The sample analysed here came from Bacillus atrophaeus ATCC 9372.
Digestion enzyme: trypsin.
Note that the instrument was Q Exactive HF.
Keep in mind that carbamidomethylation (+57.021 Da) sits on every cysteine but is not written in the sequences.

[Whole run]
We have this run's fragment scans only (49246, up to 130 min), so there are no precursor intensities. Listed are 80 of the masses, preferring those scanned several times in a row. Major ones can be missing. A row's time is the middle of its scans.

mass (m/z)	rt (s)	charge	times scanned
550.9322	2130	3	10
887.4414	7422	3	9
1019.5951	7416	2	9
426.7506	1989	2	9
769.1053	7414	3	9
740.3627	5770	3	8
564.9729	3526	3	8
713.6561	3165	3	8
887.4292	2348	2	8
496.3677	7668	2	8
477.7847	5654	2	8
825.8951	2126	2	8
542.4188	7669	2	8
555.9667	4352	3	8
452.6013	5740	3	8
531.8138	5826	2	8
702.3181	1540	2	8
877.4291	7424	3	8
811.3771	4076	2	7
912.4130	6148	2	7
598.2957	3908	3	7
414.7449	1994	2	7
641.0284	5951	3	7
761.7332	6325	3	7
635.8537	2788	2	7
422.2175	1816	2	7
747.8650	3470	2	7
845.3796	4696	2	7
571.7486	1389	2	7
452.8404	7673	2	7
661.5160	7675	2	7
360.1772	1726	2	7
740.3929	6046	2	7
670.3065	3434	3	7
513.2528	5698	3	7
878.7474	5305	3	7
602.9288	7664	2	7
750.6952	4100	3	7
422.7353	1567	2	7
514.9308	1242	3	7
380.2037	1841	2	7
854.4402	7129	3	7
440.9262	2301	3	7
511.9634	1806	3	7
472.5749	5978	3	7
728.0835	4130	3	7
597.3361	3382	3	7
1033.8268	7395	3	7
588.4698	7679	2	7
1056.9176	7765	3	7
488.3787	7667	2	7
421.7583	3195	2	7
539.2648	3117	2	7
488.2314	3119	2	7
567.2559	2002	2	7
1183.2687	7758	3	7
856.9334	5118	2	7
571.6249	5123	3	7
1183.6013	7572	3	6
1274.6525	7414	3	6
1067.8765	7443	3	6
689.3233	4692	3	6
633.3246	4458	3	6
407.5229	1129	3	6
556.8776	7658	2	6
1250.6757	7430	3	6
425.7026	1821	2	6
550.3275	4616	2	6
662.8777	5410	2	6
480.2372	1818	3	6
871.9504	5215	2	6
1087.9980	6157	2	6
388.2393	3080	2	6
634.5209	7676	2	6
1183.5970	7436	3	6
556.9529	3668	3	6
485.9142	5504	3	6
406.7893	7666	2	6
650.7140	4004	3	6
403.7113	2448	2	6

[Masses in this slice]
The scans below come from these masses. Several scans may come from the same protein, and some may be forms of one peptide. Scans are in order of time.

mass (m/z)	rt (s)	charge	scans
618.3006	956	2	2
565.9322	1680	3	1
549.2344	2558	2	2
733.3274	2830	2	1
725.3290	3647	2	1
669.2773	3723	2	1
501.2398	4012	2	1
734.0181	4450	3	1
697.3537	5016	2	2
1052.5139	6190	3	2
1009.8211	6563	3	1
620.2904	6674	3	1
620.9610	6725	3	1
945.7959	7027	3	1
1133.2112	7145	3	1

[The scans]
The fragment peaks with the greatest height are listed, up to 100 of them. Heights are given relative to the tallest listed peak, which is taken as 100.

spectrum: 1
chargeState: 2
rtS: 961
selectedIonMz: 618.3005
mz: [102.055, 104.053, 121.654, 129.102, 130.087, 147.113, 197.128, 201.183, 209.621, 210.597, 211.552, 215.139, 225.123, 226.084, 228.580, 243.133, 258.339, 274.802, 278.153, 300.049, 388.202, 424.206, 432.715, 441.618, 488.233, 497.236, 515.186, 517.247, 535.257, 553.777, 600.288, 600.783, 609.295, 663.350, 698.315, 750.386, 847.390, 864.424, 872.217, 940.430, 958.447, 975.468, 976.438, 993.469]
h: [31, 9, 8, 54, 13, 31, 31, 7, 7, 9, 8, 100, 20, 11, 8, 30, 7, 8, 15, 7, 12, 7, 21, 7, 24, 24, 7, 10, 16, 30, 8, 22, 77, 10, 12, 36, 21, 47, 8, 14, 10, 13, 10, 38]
Matches:
1) ELENSKEQMK (secure)
From: MlpA (BATR1942_06160, A0ABM5LWN6)
Peak annotations: 102.055: a1, 104.053: M immonium, 129.102: y1-H2O, 130.087: y1-NH3, 147.113: y1, 215.139: a2, 225.123: b2-H2O, 243.133: b2, 278.153: y2, 388.202: y3-H2O, 424.206: y7-NH3^2, 432.715: y7^2, 488.233: y8-H2O^2, 497.236: y8^2, 517.247: y4-H2O, 535.257: y4, 553.777: y9^2, 609.295: parent-H2O^2, 663.350: y5, 750.386: y6, 847.390: y7-NH3, 864.424: y7, 940.430: b8-H2O, 958.447: b8, 976.438: y8-NH3, 993.469: y8

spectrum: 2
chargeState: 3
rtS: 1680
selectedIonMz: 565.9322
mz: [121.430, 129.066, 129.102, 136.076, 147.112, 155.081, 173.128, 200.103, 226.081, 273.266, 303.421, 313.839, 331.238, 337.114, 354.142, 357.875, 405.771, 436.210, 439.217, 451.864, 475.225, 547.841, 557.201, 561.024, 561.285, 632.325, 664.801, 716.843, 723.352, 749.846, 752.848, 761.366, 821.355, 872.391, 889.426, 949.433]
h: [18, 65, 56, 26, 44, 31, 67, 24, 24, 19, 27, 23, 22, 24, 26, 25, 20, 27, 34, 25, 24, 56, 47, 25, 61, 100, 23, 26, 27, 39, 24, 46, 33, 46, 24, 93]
Matches:
1) GAASGM[Oxidation]KQPEFHYEK (probable)
From: MlpA (BATR1942_06160, A0ABM5LWN6)
Peak annotations: 129.066: b2, 129.102: y1-H2O, 136.076: Y immonium, 147.112: y1, 200.103: b3, 439.217: y3, 475.225: y7^2, 723.352: y5, 949.433: y7

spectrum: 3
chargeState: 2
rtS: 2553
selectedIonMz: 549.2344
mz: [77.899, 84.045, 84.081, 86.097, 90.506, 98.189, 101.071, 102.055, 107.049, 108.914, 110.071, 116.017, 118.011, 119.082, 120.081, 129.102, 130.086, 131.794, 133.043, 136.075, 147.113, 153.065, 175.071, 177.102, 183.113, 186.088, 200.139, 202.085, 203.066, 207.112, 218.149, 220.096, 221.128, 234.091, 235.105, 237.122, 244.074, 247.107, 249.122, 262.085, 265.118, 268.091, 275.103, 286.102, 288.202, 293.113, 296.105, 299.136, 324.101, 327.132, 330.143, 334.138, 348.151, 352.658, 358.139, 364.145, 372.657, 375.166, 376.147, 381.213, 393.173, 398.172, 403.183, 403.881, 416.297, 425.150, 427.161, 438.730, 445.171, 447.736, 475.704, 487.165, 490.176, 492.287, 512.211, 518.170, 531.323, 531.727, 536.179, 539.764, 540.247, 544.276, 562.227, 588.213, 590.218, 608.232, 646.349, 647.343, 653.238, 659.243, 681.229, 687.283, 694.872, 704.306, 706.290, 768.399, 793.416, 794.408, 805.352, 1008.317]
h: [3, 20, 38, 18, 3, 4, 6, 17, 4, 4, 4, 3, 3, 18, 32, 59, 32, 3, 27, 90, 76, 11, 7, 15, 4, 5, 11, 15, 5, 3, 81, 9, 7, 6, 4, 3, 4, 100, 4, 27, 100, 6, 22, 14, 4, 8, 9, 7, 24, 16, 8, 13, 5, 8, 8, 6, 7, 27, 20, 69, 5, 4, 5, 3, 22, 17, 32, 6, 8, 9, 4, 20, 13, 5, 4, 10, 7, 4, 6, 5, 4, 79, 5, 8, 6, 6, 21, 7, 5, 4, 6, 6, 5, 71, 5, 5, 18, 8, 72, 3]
Matches:
1) EYTCYYAK (secure)
From: MlpA (BATR1942_06160, A0ABM5LWN6)
Peak annotations: 84.045: E-H2O immonium, 84.081: K-NH3 immonium, 102.055: a1, 129.102: y1-H2O, 130.086: y1-NH3, 133.043: C(cam) immonium, 136.075: Y immonium, 147.113: y1, 200.139: y2-H2O, 207.112: int. YA-CO, 218.149: y2, 234.091: int. TC-CO, 235.105: int. YA, 244.074: int. TC-H2O, 262.085: int. TC, 265.118: a2, 275.103: b2-H2O, 293.113: b2, 296.105: int. CY-CO, 299.136: int. YY-CO, 324.101: int. CY, 327.132: int. YY, 352.658: y5^2, 376.147: b3-H2O, 381.213: y3, 398.172: int. YYA, 403.183: y6^2, 425.150: int. YTC, 475.704: y7-H2O^2, 487.165: int. CYY, 536.179: b4-H2O, 544.276: y4, 588.213: int. YTCY, 687.283: y5-NH3, 704.306: y5, 805.352: y6

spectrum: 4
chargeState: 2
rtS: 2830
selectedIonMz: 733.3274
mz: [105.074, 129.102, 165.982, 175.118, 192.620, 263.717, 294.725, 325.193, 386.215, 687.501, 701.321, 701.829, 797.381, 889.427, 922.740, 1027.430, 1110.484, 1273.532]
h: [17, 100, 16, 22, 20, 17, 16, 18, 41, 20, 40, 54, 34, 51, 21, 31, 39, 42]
Matches:
1) KYM[Oxidation]DDFYTPNR (probable)
From: MlpA (BATR1942_06160, A0ABM5LWN6)
Peak annotations: 175.118: y1, 386.215: y3, 701.321: parent-CH4SO^2, 701.829: parent-CH4SO^2 isotope, 797.381: y6, 1027.430: y8, 1110.484: y9-CH4SO, 1273.532: b10-H2O

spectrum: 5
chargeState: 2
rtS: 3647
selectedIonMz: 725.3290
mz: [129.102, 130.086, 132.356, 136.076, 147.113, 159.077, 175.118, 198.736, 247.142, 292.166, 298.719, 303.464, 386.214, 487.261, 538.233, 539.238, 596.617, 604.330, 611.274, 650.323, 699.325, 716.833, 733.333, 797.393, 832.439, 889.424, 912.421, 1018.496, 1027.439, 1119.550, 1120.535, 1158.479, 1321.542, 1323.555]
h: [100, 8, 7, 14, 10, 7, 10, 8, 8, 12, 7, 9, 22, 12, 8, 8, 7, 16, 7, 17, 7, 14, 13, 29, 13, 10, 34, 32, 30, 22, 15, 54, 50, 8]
Against scan 4, this peptide measures about 16.00 Da lighter. Shared peaks include that scan's y1, y3, y6 and y8.
Matches:
1) KYMDDFYTPNR (secure)
From: MlpA (BATR1942_06160, A0ABM5LWN6)
Peak annotations: 136.076: Y immonium, 175.118: y1, 292.166: b2, 386.214: y3, 487.261: y4, 538.233: b4, 650.323: y5, 797.393: y6, 912.421: y7, 1027.439: y8, 1158.479: y9, 1321.542: y10
Probably co-isolated: GDGTTGEDITENLK/2 at m/z 725.34, with 147.113: y1, 604.330: y5, 832.439: y7, 1018.496: y9, 1119.550: y10

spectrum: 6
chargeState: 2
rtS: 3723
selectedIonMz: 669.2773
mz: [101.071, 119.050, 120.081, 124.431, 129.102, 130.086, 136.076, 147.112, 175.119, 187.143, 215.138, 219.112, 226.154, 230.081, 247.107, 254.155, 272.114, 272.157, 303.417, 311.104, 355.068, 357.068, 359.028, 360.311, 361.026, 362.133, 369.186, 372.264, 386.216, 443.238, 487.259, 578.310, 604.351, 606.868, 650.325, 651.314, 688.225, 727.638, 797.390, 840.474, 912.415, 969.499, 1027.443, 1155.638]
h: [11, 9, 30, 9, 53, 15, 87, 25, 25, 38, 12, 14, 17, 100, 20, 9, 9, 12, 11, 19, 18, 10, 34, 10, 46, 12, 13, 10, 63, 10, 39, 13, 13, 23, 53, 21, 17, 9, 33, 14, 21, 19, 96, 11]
Relative to scan 4, this peptide measures about 128.10 Da lighter. Shared peaks include scan 4's y1, y3, y6 and y8.
Matches:
1) YM[Oxidation]DDFYTPNR (secure)
From: MlpA (BATR1942_06160, A0ABM5LWN6)
Peak annotations: 120.081: F immonium, 136.076: Y immonium, 175.119: y1, 247.107: b2-CH4SO, 311.104: b2, 362.133: b3-CH4SO, 369.186: y3-NH3, 386.216: y3, 487.259: y4, 650.325: y5, 688.225: b5, 797.390: y6, 912.415: y7, 1027.443: y8

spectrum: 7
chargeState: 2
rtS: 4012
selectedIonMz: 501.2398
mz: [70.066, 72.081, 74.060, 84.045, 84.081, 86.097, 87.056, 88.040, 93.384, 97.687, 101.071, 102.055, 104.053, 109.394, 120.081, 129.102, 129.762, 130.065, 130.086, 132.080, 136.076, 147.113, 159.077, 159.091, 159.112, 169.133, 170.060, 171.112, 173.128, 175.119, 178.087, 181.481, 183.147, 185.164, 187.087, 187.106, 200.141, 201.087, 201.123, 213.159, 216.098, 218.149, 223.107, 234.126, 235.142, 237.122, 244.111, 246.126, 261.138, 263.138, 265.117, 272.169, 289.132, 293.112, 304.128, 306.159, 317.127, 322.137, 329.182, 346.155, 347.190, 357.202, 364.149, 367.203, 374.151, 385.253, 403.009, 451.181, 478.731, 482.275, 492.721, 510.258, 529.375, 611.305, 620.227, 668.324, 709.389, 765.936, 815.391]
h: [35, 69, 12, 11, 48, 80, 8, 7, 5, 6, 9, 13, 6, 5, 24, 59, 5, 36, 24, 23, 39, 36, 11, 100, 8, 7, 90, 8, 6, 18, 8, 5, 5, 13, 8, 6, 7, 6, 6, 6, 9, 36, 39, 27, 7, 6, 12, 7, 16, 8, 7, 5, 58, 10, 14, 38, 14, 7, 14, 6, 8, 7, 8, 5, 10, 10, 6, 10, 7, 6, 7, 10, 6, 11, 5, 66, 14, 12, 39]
Matches:
1) WFGTYEAK (secure)
From: MlpA (BATR1942_06160, A0ABM5LWN6)
Peak annotations: 74.060: T immonium, 84.045: E-H2O immonium, 84.081: K-NH3 immonium, 102.055: E immonium, 120.081: F immonium, 129.102: y1-H2O, 130.086: y1-NH3, 136.076: Y immonium, 147.113: y1, 159.091: W immonium, 200.141: y2-H2O, 201.123: y2-NH3, 218.149: y2, 304.128: int. GTY-H2O, 306.159: y5^2, 322.137: int. GTY, 329.182: y3-H2O, 347.190: y3, 364.149: int. YEA, 451.181: int. GTYE, 492.721: parent-NH3^2, 510.258: y4, 611.305: y5, 668.324: y6, 815.391: y7

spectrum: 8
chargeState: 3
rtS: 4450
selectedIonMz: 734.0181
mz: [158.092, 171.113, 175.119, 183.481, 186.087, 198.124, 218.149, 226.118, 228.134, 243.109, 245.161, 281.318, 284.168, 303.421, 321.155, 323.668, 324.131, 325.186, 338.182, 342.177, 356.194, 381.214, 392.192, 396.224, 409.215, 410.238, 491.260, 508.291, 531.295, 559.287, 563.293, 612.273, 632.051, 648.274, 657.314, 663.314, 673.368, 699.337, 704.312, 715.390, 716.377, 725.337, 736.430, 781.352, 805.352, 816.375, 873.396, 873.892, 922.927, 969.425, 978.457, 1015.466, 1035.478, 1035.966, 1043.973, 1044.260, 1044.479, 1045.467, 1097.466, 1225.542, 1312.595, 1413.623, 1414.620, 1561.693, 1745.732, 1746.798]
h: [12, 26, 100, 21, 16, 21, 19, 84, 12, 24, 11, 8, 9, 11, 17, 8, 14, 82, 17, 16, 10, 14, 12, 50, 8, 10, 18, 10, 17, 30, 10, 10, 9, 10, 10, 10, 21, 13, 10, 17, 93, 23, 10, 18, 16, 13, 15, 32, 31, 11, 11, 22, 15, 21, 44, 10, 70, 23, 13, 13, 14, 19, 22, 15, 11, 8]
Compared with scan 3, the neutral mass is about 1102.58 Da heavier. Shared peaks include scan 3's y2, y3, y5 and y6.
Matches:
1) IGGQVNAFTSKEYTCYYAK (secure)
From: MlpA (BATR1942_06160, A0ABM5LWN6)
Peak annotations: 171.113: b2, 218.149: y2, 228.134: b3, 243.109: int. GGQ, 338.182: b4-H2O, 342.177: int. QVN, 356.194: b4, 381.214: y3, 648.274: y10-NH3^2, 704.312: y5, 805.352: y6, 816.375: y13^2, 873.396: y14^2, 873.892: y14^2 isotope, 922.927: y15^2, 978.457: y16-NH3^2, 1015.466: y17^2, 1035.478: y18-NH3^2, 1043.973: y18^2, 1044.479: y18^2 isotope, 1097.466: y8, 1225.542: y9, 1312.595: y10, 1413.623: y11, 1414.620: y11 isotope

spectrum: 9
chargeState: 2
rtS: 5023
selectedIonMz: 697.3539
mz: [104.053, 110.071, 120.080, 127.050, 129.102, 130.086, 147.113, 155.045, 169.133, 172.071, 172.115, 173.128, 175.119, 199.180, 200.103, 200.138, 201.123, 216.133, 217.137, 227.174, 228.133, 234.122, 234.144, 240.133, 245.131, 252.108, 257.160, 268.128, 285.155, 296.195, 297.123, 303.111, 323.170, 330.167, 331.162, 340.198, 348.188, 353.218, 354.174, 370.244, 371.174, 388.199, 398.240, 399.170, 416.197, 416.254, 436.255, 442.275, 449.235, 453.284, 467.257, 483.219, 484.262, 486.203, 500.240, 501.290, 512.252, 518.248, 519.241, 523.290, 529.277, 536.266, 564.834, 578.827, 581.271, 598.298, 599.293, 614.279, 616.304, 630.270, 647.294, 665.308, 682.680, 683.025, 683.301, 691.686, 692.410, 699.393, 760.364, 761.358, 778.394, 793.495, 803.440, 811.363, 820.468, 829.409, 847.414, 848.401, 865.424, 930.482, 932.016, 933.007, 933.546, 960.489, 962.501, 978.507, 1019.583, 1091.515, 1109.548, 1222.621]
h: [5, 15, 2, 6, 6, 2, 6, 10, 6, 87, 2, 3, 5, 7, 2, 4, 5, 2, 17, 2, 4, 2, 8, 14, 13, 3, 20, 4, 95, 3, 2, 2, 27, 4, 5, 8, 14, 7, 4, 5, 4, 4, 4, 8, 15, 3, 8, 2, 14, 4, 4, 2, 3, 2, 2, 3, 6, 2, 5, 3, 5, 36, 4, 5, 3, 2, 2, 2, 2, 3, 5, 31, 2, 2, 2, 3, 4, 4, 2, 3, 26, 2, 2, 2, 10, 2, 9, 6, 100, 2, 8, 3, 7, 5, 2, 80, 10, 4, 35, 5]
Matches:
1) GNLMLSLESTNSK (secure)
From: MlpA (BATR1942_06160, A0ABM5LWN6)
Peak annotations: 104.053: M immonium, 129.102: y1-H2O, 130.086: y1-NH3, 147.113: y1, 155.045: b2-NH3, 172.071: b2, 173.128: int. LS-CO, 200.138: int. NL-CO, 201.123: int. LS, 216.133: y2-H2O, 217.137: int. LM-CO, 228.133: int. NL, 234.144: y2, 245.131: int. LM, 257.160: a3, 268.128: b3-NH3, 285.155: b3, 330.167: int. SLE, 331.162: y3-NH3, 348.188: y3, 388.199: a4, 399.170: b4-NH3, 416.197: b4, 449.235: y4, 512.252: b5-NH3, 519.241: y5-NH3, 529.277: b5, 536.266: y5, 598.298: b6-H2O, 647.294: y6-H2O, 665.308: y6, 761.358: y7-NH3, 778.394: y7, 847.414: y8-H2O, 848.401: y8-NH3, 865.424: y8, 960.489: y9-H2O, 978.507: y9, 1109.548: y10, 1222.621: y11

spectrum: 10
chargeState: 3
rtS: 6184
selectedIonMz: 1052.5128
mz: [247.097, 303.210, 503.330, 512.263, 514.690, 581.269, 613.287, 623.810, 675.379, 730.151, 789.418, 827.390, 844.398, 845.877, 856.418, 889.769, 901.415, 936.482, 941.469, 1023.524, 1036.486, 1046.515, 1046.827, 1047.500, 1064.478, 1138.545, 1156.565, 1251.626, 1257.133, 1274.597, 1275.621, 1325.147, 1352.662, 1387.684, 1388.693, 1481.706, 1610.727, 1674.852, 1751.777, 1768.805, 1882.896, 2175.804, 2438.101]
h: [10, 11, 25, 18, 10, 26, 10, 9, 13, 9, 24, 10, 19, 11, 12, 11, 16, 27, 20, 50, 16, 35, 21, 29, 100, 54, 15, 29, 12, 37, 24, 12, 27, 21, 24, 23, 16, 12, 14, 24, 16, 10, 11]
Matches:
1) ATYGNHSLGYPILGTEETLDSFNGDSLRK (secure)
From: MlpA (BATR1942_06160, A0ABM5LWN6)
Peak annotations: 303.210: y2, 503.330: y4, 512.263: y9^2, 581.269: b11^2, 675.379: y6, 789.418: y7, 844.398: b8, 856.418: y15^2, 901.415: b9, 936.482: y8, 941.469: y17^2, 1023.524: y9, 1036.486: a10, 1046.515: y19^2, 1046.827: parent-NH3^3, 1064.478: b10, 1138.545: y10, 1156.565: y21^2, 1251.626: y11, 1274.597: b12, 1325.147: y24^2, 1352.662: y12, 1387.684: b13, 1388.693: b13 isotope, 1481.706: y13, 1751.777: y16-NH3, 1768.805: y16

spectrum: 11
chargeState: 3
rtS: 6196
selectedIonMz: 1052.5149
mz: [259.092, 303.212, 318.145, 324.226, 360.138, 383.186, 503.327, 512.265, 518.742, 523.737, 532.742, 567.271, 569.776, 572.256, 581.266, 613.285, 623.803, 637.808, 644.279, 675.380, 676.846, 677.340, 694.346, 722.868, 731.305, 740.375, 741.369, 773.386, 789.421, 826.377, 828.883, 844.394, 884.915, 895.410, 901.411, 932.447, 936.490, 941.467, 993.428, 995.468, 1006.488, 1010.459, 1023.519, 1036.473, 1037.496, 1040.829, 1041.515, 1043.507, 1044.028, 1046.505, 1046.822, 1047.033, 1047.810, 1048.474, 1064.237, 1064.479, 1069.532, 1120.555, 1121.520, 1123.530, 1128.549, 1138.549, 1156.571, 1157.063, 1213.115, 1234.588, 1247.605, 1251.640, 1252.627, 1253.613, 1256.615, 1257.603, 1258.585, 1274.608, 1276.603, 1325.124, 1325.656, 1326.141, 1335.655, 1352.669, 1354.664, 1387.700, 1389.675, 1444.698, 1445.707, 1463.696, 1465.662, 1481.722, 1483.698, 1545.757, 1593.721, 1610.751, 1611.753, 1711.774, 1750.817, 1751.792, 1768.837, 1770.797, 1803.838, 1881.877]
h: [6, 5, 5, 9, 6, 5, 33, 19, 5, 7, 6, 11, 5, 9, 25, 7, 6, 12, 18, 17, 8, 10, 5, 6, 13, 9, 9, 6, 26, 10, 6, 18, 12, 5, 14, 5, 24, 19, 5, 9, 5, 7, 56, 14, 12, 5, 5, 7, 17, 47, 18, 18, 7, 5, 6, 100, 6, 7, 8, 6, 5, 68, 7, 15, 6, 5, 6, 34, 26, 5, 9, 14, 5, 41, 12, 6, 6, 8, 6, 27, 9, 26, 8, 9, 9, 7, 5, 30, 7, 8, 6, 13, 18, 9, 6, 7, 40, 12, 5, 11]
The same precursor as scan 10 and at about the same time. Recurring here: that scan's y9^2, y10, y11, y12, y13, y16, y17^2 and y21^2.
Matches:
1) ATYGNHSLGYPILGTEETLDSFNGDSLRK (secure)
From: MlpA (BATR1942_06160, A0ABM5LWN6)
Peak annotations: 259.092: int. EE, 303.212: y2, 318.145: b3-H2O, 324.226: int. PIL, 360.138: int. TEE, 503.327: y4, 512.265: y9^2, 523.737: b10-H2O^2, 532.742: b10^2, 569.776: y10^2, 572.256: b11-H2O^2, 581.266: b11^2, 637.808: b12^2, 644.279: b6, 675.380: y6, 676.846: y12^2, 694.346: b13^2, 722.868: b14^2, 731.305: b7, 741.369: y13^2, 773.386: b15^2, 789.421: y7, 826.377: b8-H2O, 844.394: b8, 884.915: y16^2, 901.411: b9, 932.447: y17-H2O^2, 936.490: y8, 941.467: y17^2, 1006.488: y9-NH3, 1023.519: y9, 1046.505: parent-H2O^3, 1046.822: parent-NH3^3, 1064.479: b10, 1120.555: y10-H2O, 1121.520: y10-NH3, 1138.549: y10, 1156.571: y21^2, 1157.063: y21^2 isotope, 1213.115: y22^2, 1234.588: y11-NH3, 1247.605: y23-H2O^2, 1251.640: y11, 1256.615: y23^2, 1257.603: b12-NH3, 1274.608: b12, 1335.655: y12-NH3, 1352.669: y12, 1387.700: b13, 1444.698: b14, 1445.707: b14 isotope, 1463.696: y13-H2O, 1481.722: y13, 1483.698: y27-NH3^2, 1545.757: b15, 1593.721: y14-NH3, 1610.751: y14, 1611.753: y14 isotope, 1750.817: y16-H2O, 1751.792: y16-NH3, 1768.837: y16, 1803.838: b17

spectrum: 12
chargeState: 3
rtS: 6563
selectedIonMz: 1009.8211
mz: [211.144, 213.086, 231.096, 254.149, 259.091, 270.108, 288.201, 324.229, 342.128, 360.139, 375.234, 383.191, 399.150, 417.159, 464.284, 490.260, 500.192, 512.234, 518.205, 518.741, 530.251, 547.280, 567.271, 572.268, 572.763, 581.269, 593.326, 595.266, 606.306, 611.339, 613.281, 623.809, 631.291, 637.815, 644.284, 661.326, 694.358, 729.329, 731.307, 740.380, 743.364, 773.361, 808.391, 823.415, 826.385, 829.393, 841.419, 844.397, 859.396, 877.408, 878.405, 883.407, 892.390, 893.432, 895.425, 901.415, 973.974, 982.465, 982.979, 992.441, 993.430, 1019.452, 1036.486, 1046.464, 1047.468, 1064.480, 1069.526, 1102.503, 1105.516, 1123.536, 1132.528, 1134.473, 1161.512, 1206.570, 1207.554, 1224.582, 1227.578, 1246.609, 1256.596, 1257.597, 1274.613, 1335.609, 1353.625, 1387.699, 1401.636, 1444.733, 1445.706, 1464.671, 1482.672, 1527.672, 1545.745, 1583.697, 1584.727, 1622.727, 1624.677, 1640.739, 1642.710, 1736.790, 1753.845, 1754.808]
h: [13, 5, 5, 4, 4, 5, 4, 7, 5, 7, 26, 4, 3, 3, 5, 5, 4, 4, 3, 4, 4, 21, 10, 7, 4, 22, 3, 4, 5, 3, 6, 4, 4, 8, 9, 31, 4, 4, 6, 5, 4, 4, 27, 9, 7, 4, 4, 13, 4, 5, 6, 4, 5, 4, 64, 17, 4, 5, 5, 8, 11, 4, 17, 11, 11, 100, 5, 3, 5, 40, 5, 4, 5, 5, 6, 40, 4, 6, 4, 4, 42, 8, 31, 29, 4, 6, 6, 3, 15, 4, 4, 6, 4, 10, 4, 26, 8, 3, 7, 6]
Relative to scan 10, this peptide measures about 128.08 Da lighter. The peaks in common include scan 10's b8, b9, b10, b11^2, b12 and b13. Moved by the same mass: that scan's y8 to 808.391 (y7 here), y11 to 1123.536 (y10 here), y12 to 1224.582 (y11 here), y13 to 1353.625 (y12 here), y16 to 1640.739 (y15 here).
Matches:
1) ATYGNHSLGYPILGTEETLDSFNGDSLR (secure)
From: MlpA (BATR1942_06160, A0ABM5LWN6)
Peak annotations: 211.144: int. PI, 213.086: int. TE-H2O, 231.096: int. TE, 259.091: int. EE, 288.201: y2, 324.229: int. PIL, 342.128: int. TEE-H2O, 360.139: int. TEE, 375.234: y3, 417.159: int. GTEE, 490.260: y4, 530.251: y5-NH3, 547.280: y5, 572.268: b11-H2O^2, 572.763: b11-NH3^2, 581.269: b11^2, 611.339: int. PILGTE, 637.815: b12^2, 644.284: b6, 661.326: y6, 694.358: b13^2, 731.307: b7, 808.391: y7, 826.385: b8-H2O, 829.393: b16-NH3^2, 844.397: b8, 877.408: y16^2, 878.405: y8-NH3, 883.407: b9-H2O, 893.432: b17-H2O^2, 895.425: y8, 901.415: b9, 973.974: y18-NH3^2, 982.465: y18^2, 992.441: y9-H2O, 993.430: y9-NH3, 1036.486: a10, 1046.464: b10-H2O, 1047.468: b10-NH3, 1064.480: b10, 1105.516: y10-H2O, 1123.536: y10, 1161.512: b11, 1206.570: y11-H2O, 1207.554: y11-NH3, 1224.582: y11, 1256.596: b12-H2O, 1257.597: b12-NH3, 1274.613: b12, 1335.609: y12-H2O, 1353.625: y12, 1387.699: b13, 1444.733: b14, 1464.671: y13-H2O, 1482.672: y13, 1545.745: b15, 1583.697: y14, 1622.727: y15-H2O, 1640.739: y15, 1736.790: y16-NH3, 1753.845: y16

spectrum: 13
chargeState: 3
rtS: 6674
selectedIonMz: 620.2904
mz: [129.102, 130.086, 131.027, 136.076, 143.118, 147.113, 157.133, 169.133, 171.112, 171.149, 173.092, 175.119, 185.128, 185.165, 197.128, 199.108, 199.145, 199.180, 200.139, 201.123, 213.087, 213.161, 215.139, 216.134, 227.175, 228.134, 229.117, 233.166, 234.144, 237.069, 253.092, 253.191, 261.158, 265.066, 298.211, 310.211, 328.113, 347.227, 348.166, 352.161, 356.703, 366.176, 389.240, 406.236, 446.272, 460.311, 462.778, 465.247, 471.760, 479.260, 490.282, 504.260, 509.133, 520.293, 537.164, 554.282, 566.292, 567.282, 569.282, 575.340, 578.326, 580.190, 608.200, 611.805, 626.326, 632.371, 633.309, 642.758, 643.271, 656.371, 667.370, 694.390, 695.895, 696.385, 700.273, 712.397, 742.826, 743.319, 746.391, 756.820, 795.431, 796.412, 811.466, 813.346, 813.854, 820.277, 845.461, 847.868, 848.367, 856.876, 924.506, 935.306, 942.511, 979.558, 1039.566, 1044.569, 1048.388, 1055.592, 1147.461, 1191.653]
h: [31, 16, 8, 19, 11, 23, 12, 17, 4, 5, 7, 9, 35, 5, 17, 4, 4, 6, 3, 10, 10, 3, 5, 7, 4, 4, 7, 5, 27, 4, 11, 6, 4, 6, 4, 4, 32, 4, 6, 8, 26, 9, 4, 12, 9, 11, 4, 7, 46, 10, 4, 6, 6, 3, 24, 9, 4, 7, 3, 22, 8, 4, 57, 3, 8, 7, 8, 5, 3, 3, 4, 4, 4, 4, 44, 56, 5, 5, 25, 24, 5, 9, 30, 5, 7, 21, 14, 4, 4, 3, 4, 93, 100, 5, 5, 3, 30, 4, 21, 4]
Matches:
1) M[Oxidation]YED[Dehydrated]APDDIVHDLLSK (uncertain)
2) M[Oxidation]YE[Dehydrated]DAPDDIVHDLLSK (uncertain)
The site of the modification is ambiguous.
From: MlpA (BATR1942_06160, A0ABM5LWN6)
Peak annotations (top candidate): 129.102: y1-H2O, 130.086: y1-NH3, 136.076: Y immonium, 147.113: y1, 185.165: int. IV-CO, 199.180: int. LL-CO, 201.123: int. LS, 213.087: int. PD, 213.161: int. IV, 216.134: y2-H2O, 227.175: int. LL, 229.117: int. DI, 234.144: y2, 253.092: int. HD, 328.113: int. PDD, 347.227: y3, 352.161: int. VHD, 356.703: y6^2, 366.176: int. HDL, 406.236: y7^2, 460.311: y4, 462.778: y8^2, 465.247: int. DIVH, 479.260: int. HDLL, 520.293: y9^2, 537.164: b4, 575.340: y5, 608.200: b5, 626.326: y11^2, 642.758: b11^2, 694.390: y6-H2O, 700.273: b12^2, 712.397: y6, 756.820: b13^2, 811.466: y7, 820.277: b7, 847.868: b15-H2O^2, 848.367: b15-H2O^2 isotope, 856.876: b15^2, 935.306: b8, 1039.566: y9, 1048.388: b9, 1147.461: b10

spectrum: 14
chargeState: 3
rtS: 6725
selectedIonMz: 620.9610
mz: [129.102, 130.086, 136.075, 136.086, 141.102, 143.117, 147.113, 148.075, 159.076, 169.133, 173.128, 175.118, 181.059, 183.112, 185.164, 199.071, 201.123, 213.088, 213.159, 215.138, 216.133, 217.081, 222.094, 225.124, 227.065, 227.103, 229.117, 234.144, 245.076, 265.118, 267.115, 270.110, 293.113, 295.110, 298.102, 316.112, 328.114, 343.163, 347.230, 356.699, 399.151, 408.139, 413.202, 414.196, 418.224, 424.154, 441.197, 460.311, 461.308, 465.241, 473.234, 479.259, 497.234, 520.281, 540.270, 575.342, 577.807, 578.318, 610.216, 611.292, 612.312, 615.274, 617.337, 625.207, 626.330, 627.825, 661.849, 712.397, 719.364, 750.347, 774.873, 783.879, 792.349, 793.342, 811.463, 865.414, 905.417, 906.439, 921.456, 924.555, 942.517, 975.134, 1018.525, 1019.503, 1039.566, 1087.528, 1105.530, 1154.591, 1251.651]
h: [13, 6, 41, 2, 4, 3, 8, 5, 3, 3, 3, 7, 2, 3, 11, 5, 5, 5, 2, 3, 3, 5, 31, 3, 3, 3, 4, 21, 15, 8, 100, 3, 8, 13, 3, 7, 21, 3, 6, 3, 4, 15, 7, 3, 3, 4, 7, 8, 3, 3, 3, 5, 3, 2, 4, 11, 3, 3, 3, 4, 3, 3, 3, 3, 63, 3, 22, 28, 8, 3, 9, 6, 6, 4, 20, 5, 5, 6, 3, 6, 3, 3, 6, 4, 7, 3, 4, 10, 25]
Matches:
1) MYEDAPDDIVHDLLSK (secure)
From: MlpA (BATR1942_06160, A0ABM5LWN6)
Peak annotations: 129.102: y1-H2O, 130.086: y1-NH3, 136.075: Y immonium, 147.113: y1, 173.128: int. LS-CO, 183.112: int. LS-H2O, 185.164: int. IV-CO, 201.123: int. LS, 213.088: int. PD, 213.159: int. IV, 216.133: y2-H2O, 217.081: int. ED-CO, 227.065: int. ED-H2O, 229.117: int. DI, 234.144: y2, 245.076: int. ED, 265.118: int. YE-CO, 267.115: a2, 293.113: int. YE, 295.110: b2, 298.102: int. EDA-H2O, 316.112: int. EDA, 328.114: int. PDD, 347.230: y3, 356.699: y6^2, 399.151: int. DAPD, 408.139: int. YED, 424.154: b3, 441.197: int. PDDI, 460.311: y4, 465.241: int. DIVH, 479.259: int. HDLL, 575.342: y5, 577.807: y10^2, 610.216: b5, 615.274: parent-NH3^3, 626.330: y11^2, 661.849: y12^2, 712.397: y6, 719.364: y13^2, 774.873: y14-H2O^2, 783.879: y14^2, 811.463: y7, 865.414: y15^2, 924.555: y8, 1039.566: y9, 1154.591: y10, 1251.651: y11

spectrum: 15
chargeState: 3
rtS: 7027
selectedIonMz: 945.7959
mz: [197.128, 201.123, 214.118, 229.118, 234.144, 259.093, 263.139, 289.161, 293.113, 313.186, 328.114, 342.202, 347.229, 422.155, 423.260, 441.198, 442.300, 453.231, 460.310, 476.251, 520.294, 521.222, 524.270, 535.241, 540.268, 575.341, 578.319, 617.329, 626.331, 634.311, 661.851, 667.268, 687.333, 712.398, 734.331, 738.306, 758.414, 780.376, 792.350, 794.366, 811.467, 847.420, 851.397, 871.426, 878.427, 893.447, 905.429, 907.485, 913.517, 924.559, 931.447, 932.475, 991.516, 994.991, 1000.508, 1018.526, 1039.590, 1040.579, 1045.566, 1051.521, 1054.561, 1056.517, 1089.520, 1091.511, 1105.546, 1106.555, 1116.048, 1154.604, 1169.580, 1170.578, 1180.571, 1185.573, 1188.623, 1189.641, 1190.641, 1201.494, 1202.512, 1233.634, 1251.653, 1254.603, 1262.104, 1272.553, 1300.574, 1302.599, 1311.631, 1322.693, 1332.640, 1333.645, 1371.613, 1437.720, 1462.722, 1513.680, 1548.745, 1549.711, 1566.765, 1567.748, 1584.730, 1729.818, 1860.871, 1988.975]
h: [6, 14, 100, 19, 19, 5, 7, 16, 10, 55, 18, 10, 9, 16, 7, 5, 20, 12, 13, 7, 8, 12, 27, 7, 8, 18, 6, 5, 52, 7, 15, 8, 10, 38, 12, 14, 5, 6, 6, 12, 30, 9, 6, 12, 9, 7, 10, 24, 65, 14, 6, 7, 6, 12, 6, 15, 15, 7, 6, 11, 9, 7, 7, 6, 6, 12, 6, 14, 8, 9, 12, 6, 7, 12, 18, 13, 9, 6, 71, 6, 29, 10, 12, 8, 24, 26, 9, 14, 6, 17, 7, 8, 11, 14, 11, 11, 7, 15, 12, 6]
Compared with scan 14, this peptide measures about 974.50 Da heavier. Recurring here: that scan's y6, y7, y8, y9, y10, y11, y11^2 and y12^2. Moved by the same mass: scan 14's b5 to 1584.730 (b13 here).
Matches:
1) NVVYEEIKMYEDAPDDIVHDLLSK (secure)
From: MlpA (BATR1942_06160, A0ABM5LWN6)
Peak annotations: 201.123: int. LS, 214.118: b2, 229.118: int. DI, 234.144: y2, 259.093: int. EE, 263.139: int. VY, 293.113: int. YE, 313.186: b3, 328.114: int. PDD, 342.202: int. DLL, 347.229: y3, 422.155: int. YEE, 441.198: int. PDDI, 442.300: y4-H2O, 460.310: y4, 476.251: b4, 520.294: y9^2, 521.222: int. VYEE, 535.241: int. YEEI, 540.268: int. PDDIV, 575.341: y5, 617.329: y11-H2O^2, 626.331: y11^2, 661.851: y12^2, 712.398: y6, 734.331: b6, 811.467: y7, 847.420: b7, 924.559: y8, 994.991: y17^2, 1039.590: y9, 1051.521: y18^2, 1089.520: b9-NH3, 1106.555: b9, 1116.048: y19^2, 1154.604: y10, 1180.571: y20^2, 1233.634: y11-H2O, 1251.653: y11, 1262.104: y21^2, 1311.631: y22^2, 1322.693: y12, 1437.720: y13, 1513.680: b12, 1548.745: y14-H2O, 1566.765: y14, 1584.730: b13, 1729.818: y15, 1860.871: y16, 1988.975: y17

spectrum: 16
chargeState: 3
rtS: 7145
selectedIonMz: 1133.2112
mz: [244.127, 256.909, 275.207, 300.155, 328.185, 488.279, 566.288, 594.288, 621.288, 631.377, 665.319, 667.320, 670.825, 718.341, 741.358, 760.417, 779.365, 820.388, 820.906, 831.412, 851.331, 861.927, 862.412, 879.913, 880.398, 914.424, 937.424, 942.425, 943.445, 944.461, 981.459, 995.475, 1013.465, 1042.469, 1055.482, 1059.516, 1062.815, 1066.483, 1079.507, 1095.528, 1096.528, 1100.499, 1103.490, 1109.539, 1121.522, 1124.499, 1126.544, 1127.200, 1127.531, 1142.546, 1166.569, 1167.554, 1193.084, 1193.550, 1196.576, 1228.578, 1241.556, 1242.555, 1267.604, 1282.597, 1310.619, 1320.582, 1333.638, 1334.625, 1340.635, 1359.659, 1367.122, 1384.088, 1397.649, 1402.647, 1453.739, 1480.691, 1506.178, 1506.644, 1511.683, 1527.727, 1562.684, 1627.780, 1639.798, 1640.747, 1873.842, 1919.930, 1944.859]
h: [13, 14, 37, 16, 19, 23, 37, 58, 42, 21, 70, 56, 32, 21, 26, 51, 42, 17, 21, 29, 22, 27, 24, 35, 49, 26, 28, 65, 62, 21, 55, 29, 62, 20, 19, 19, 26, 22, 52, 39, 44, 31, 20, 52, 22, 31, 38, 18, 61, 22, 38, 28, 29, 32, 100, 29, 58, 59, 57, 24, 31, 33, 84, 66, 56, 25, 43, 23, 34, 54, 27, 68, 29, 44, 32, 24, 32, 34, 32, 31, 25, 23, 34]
Matches:
1) VLDEHANYALDVLADMFFHSSFDENELKK (secure)
From: MlpA (BATR1942_06160, A0ABM5LWN6)
Peak annotations: 275.207: y2, 300.155: int. ALD, 328.185: b3, 566.288: a5, 594.288: b5, 621.288: b11^2, 631.377: y5, 665.319: b6, 667.320: y11^2, 670.825: b12^2, 760.417: y6, 779.365: b7, 820.388: b15^2, 879.913: y14^2, 937.424: y15^2, 942.425: b8, 995.475: b9-H2O, 1013.465: b9, 1109.539: y9, 1126.544: b10, 1127.200: parent-H2O^3, 1127.531: parent-NH3^3, 1193.084: y20^2, 1196.576: y10, 1228.578: y21^2, 1241.556: b11, 1242.555: b11 isotope, 1310.619: b23-H2O^2, 1333.638: y11, 1340.635: b12, 1367.122: y23^2, 1402.647: y24^2, 1453.739: b13, 1480.691: y12, 1627.780: y13, 1639.798: b15, 1640.747: y28-H2O^2, 1873.842: y15, 1944.859: y16

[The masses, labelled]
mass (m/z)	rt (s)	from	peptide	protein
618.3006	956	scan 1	ELENSKEQMK	MlpA (A0ABM5LWN6)
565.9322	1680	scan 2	GAASGM[Oxidation]KQPEFHYEK	MlpA (A0ABM5LWN6)
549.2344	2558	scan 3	EYTCYYAK	MlpA (A0ABM5LWN6)
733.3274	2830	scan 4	KYM[Oxidation]DDFYTPNR	MlpA (A0ABM5LWN6)
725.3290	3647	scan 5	KYMDDFYTPNR	MlpA (A0ABM5LWN6)
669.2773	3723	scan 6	YM[Oxidation]DDFYTPNR	MlpA (A0ABM5LWN6)
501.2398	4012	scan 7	WFGTYEAK	MlpA (A0ABM5LWN6)
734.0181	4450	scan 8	IGGQVNAFTSKEYTCYYAK	MlpA (A0ABM5LWN6)
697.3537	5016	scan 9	GNLMLSLESTNSK	MlpA (A0ABM5LWN6)
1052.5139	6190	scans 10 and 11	ATYGNHSLGYPILGTEETLDSFNGDSLRK	MlpA (A0ABM5LWN6)
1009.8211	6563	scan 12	ATYGNHSLGYPILGTEETLDSFNGDSLR	MlpA (A0ABM5LWN6)
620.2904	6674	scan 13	M[Oxidation]YED[Dehydrated]APDDIVHDLLSK (site uncertain)	MlpA (A0ABM5LWN6)
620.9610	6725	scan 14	MYEDAPDDIVHDLLSK	MlpA (A0ABM5LWN6)
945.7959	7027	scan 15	NVVYEEIKMYEDAPDDIVHDLLSK	MlpA (A0ABM5LWN6)
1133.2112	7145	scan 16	VLDEHANYALDVLADMFFHSSFDENELKK	MlpA (A0ABM5LWN6)

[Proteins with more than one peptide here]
- Scans 1, 2, 3, 4, 5, 6, 7, 8, 9, 10, 11, 12, 13, 14, 15 and 16: 13 peptides of MlpA (BATR1942_06160, A0ABM5LWN6). These scans cover residues 71-118, 121-183, 203-225 and 330-352 of its 410 residues.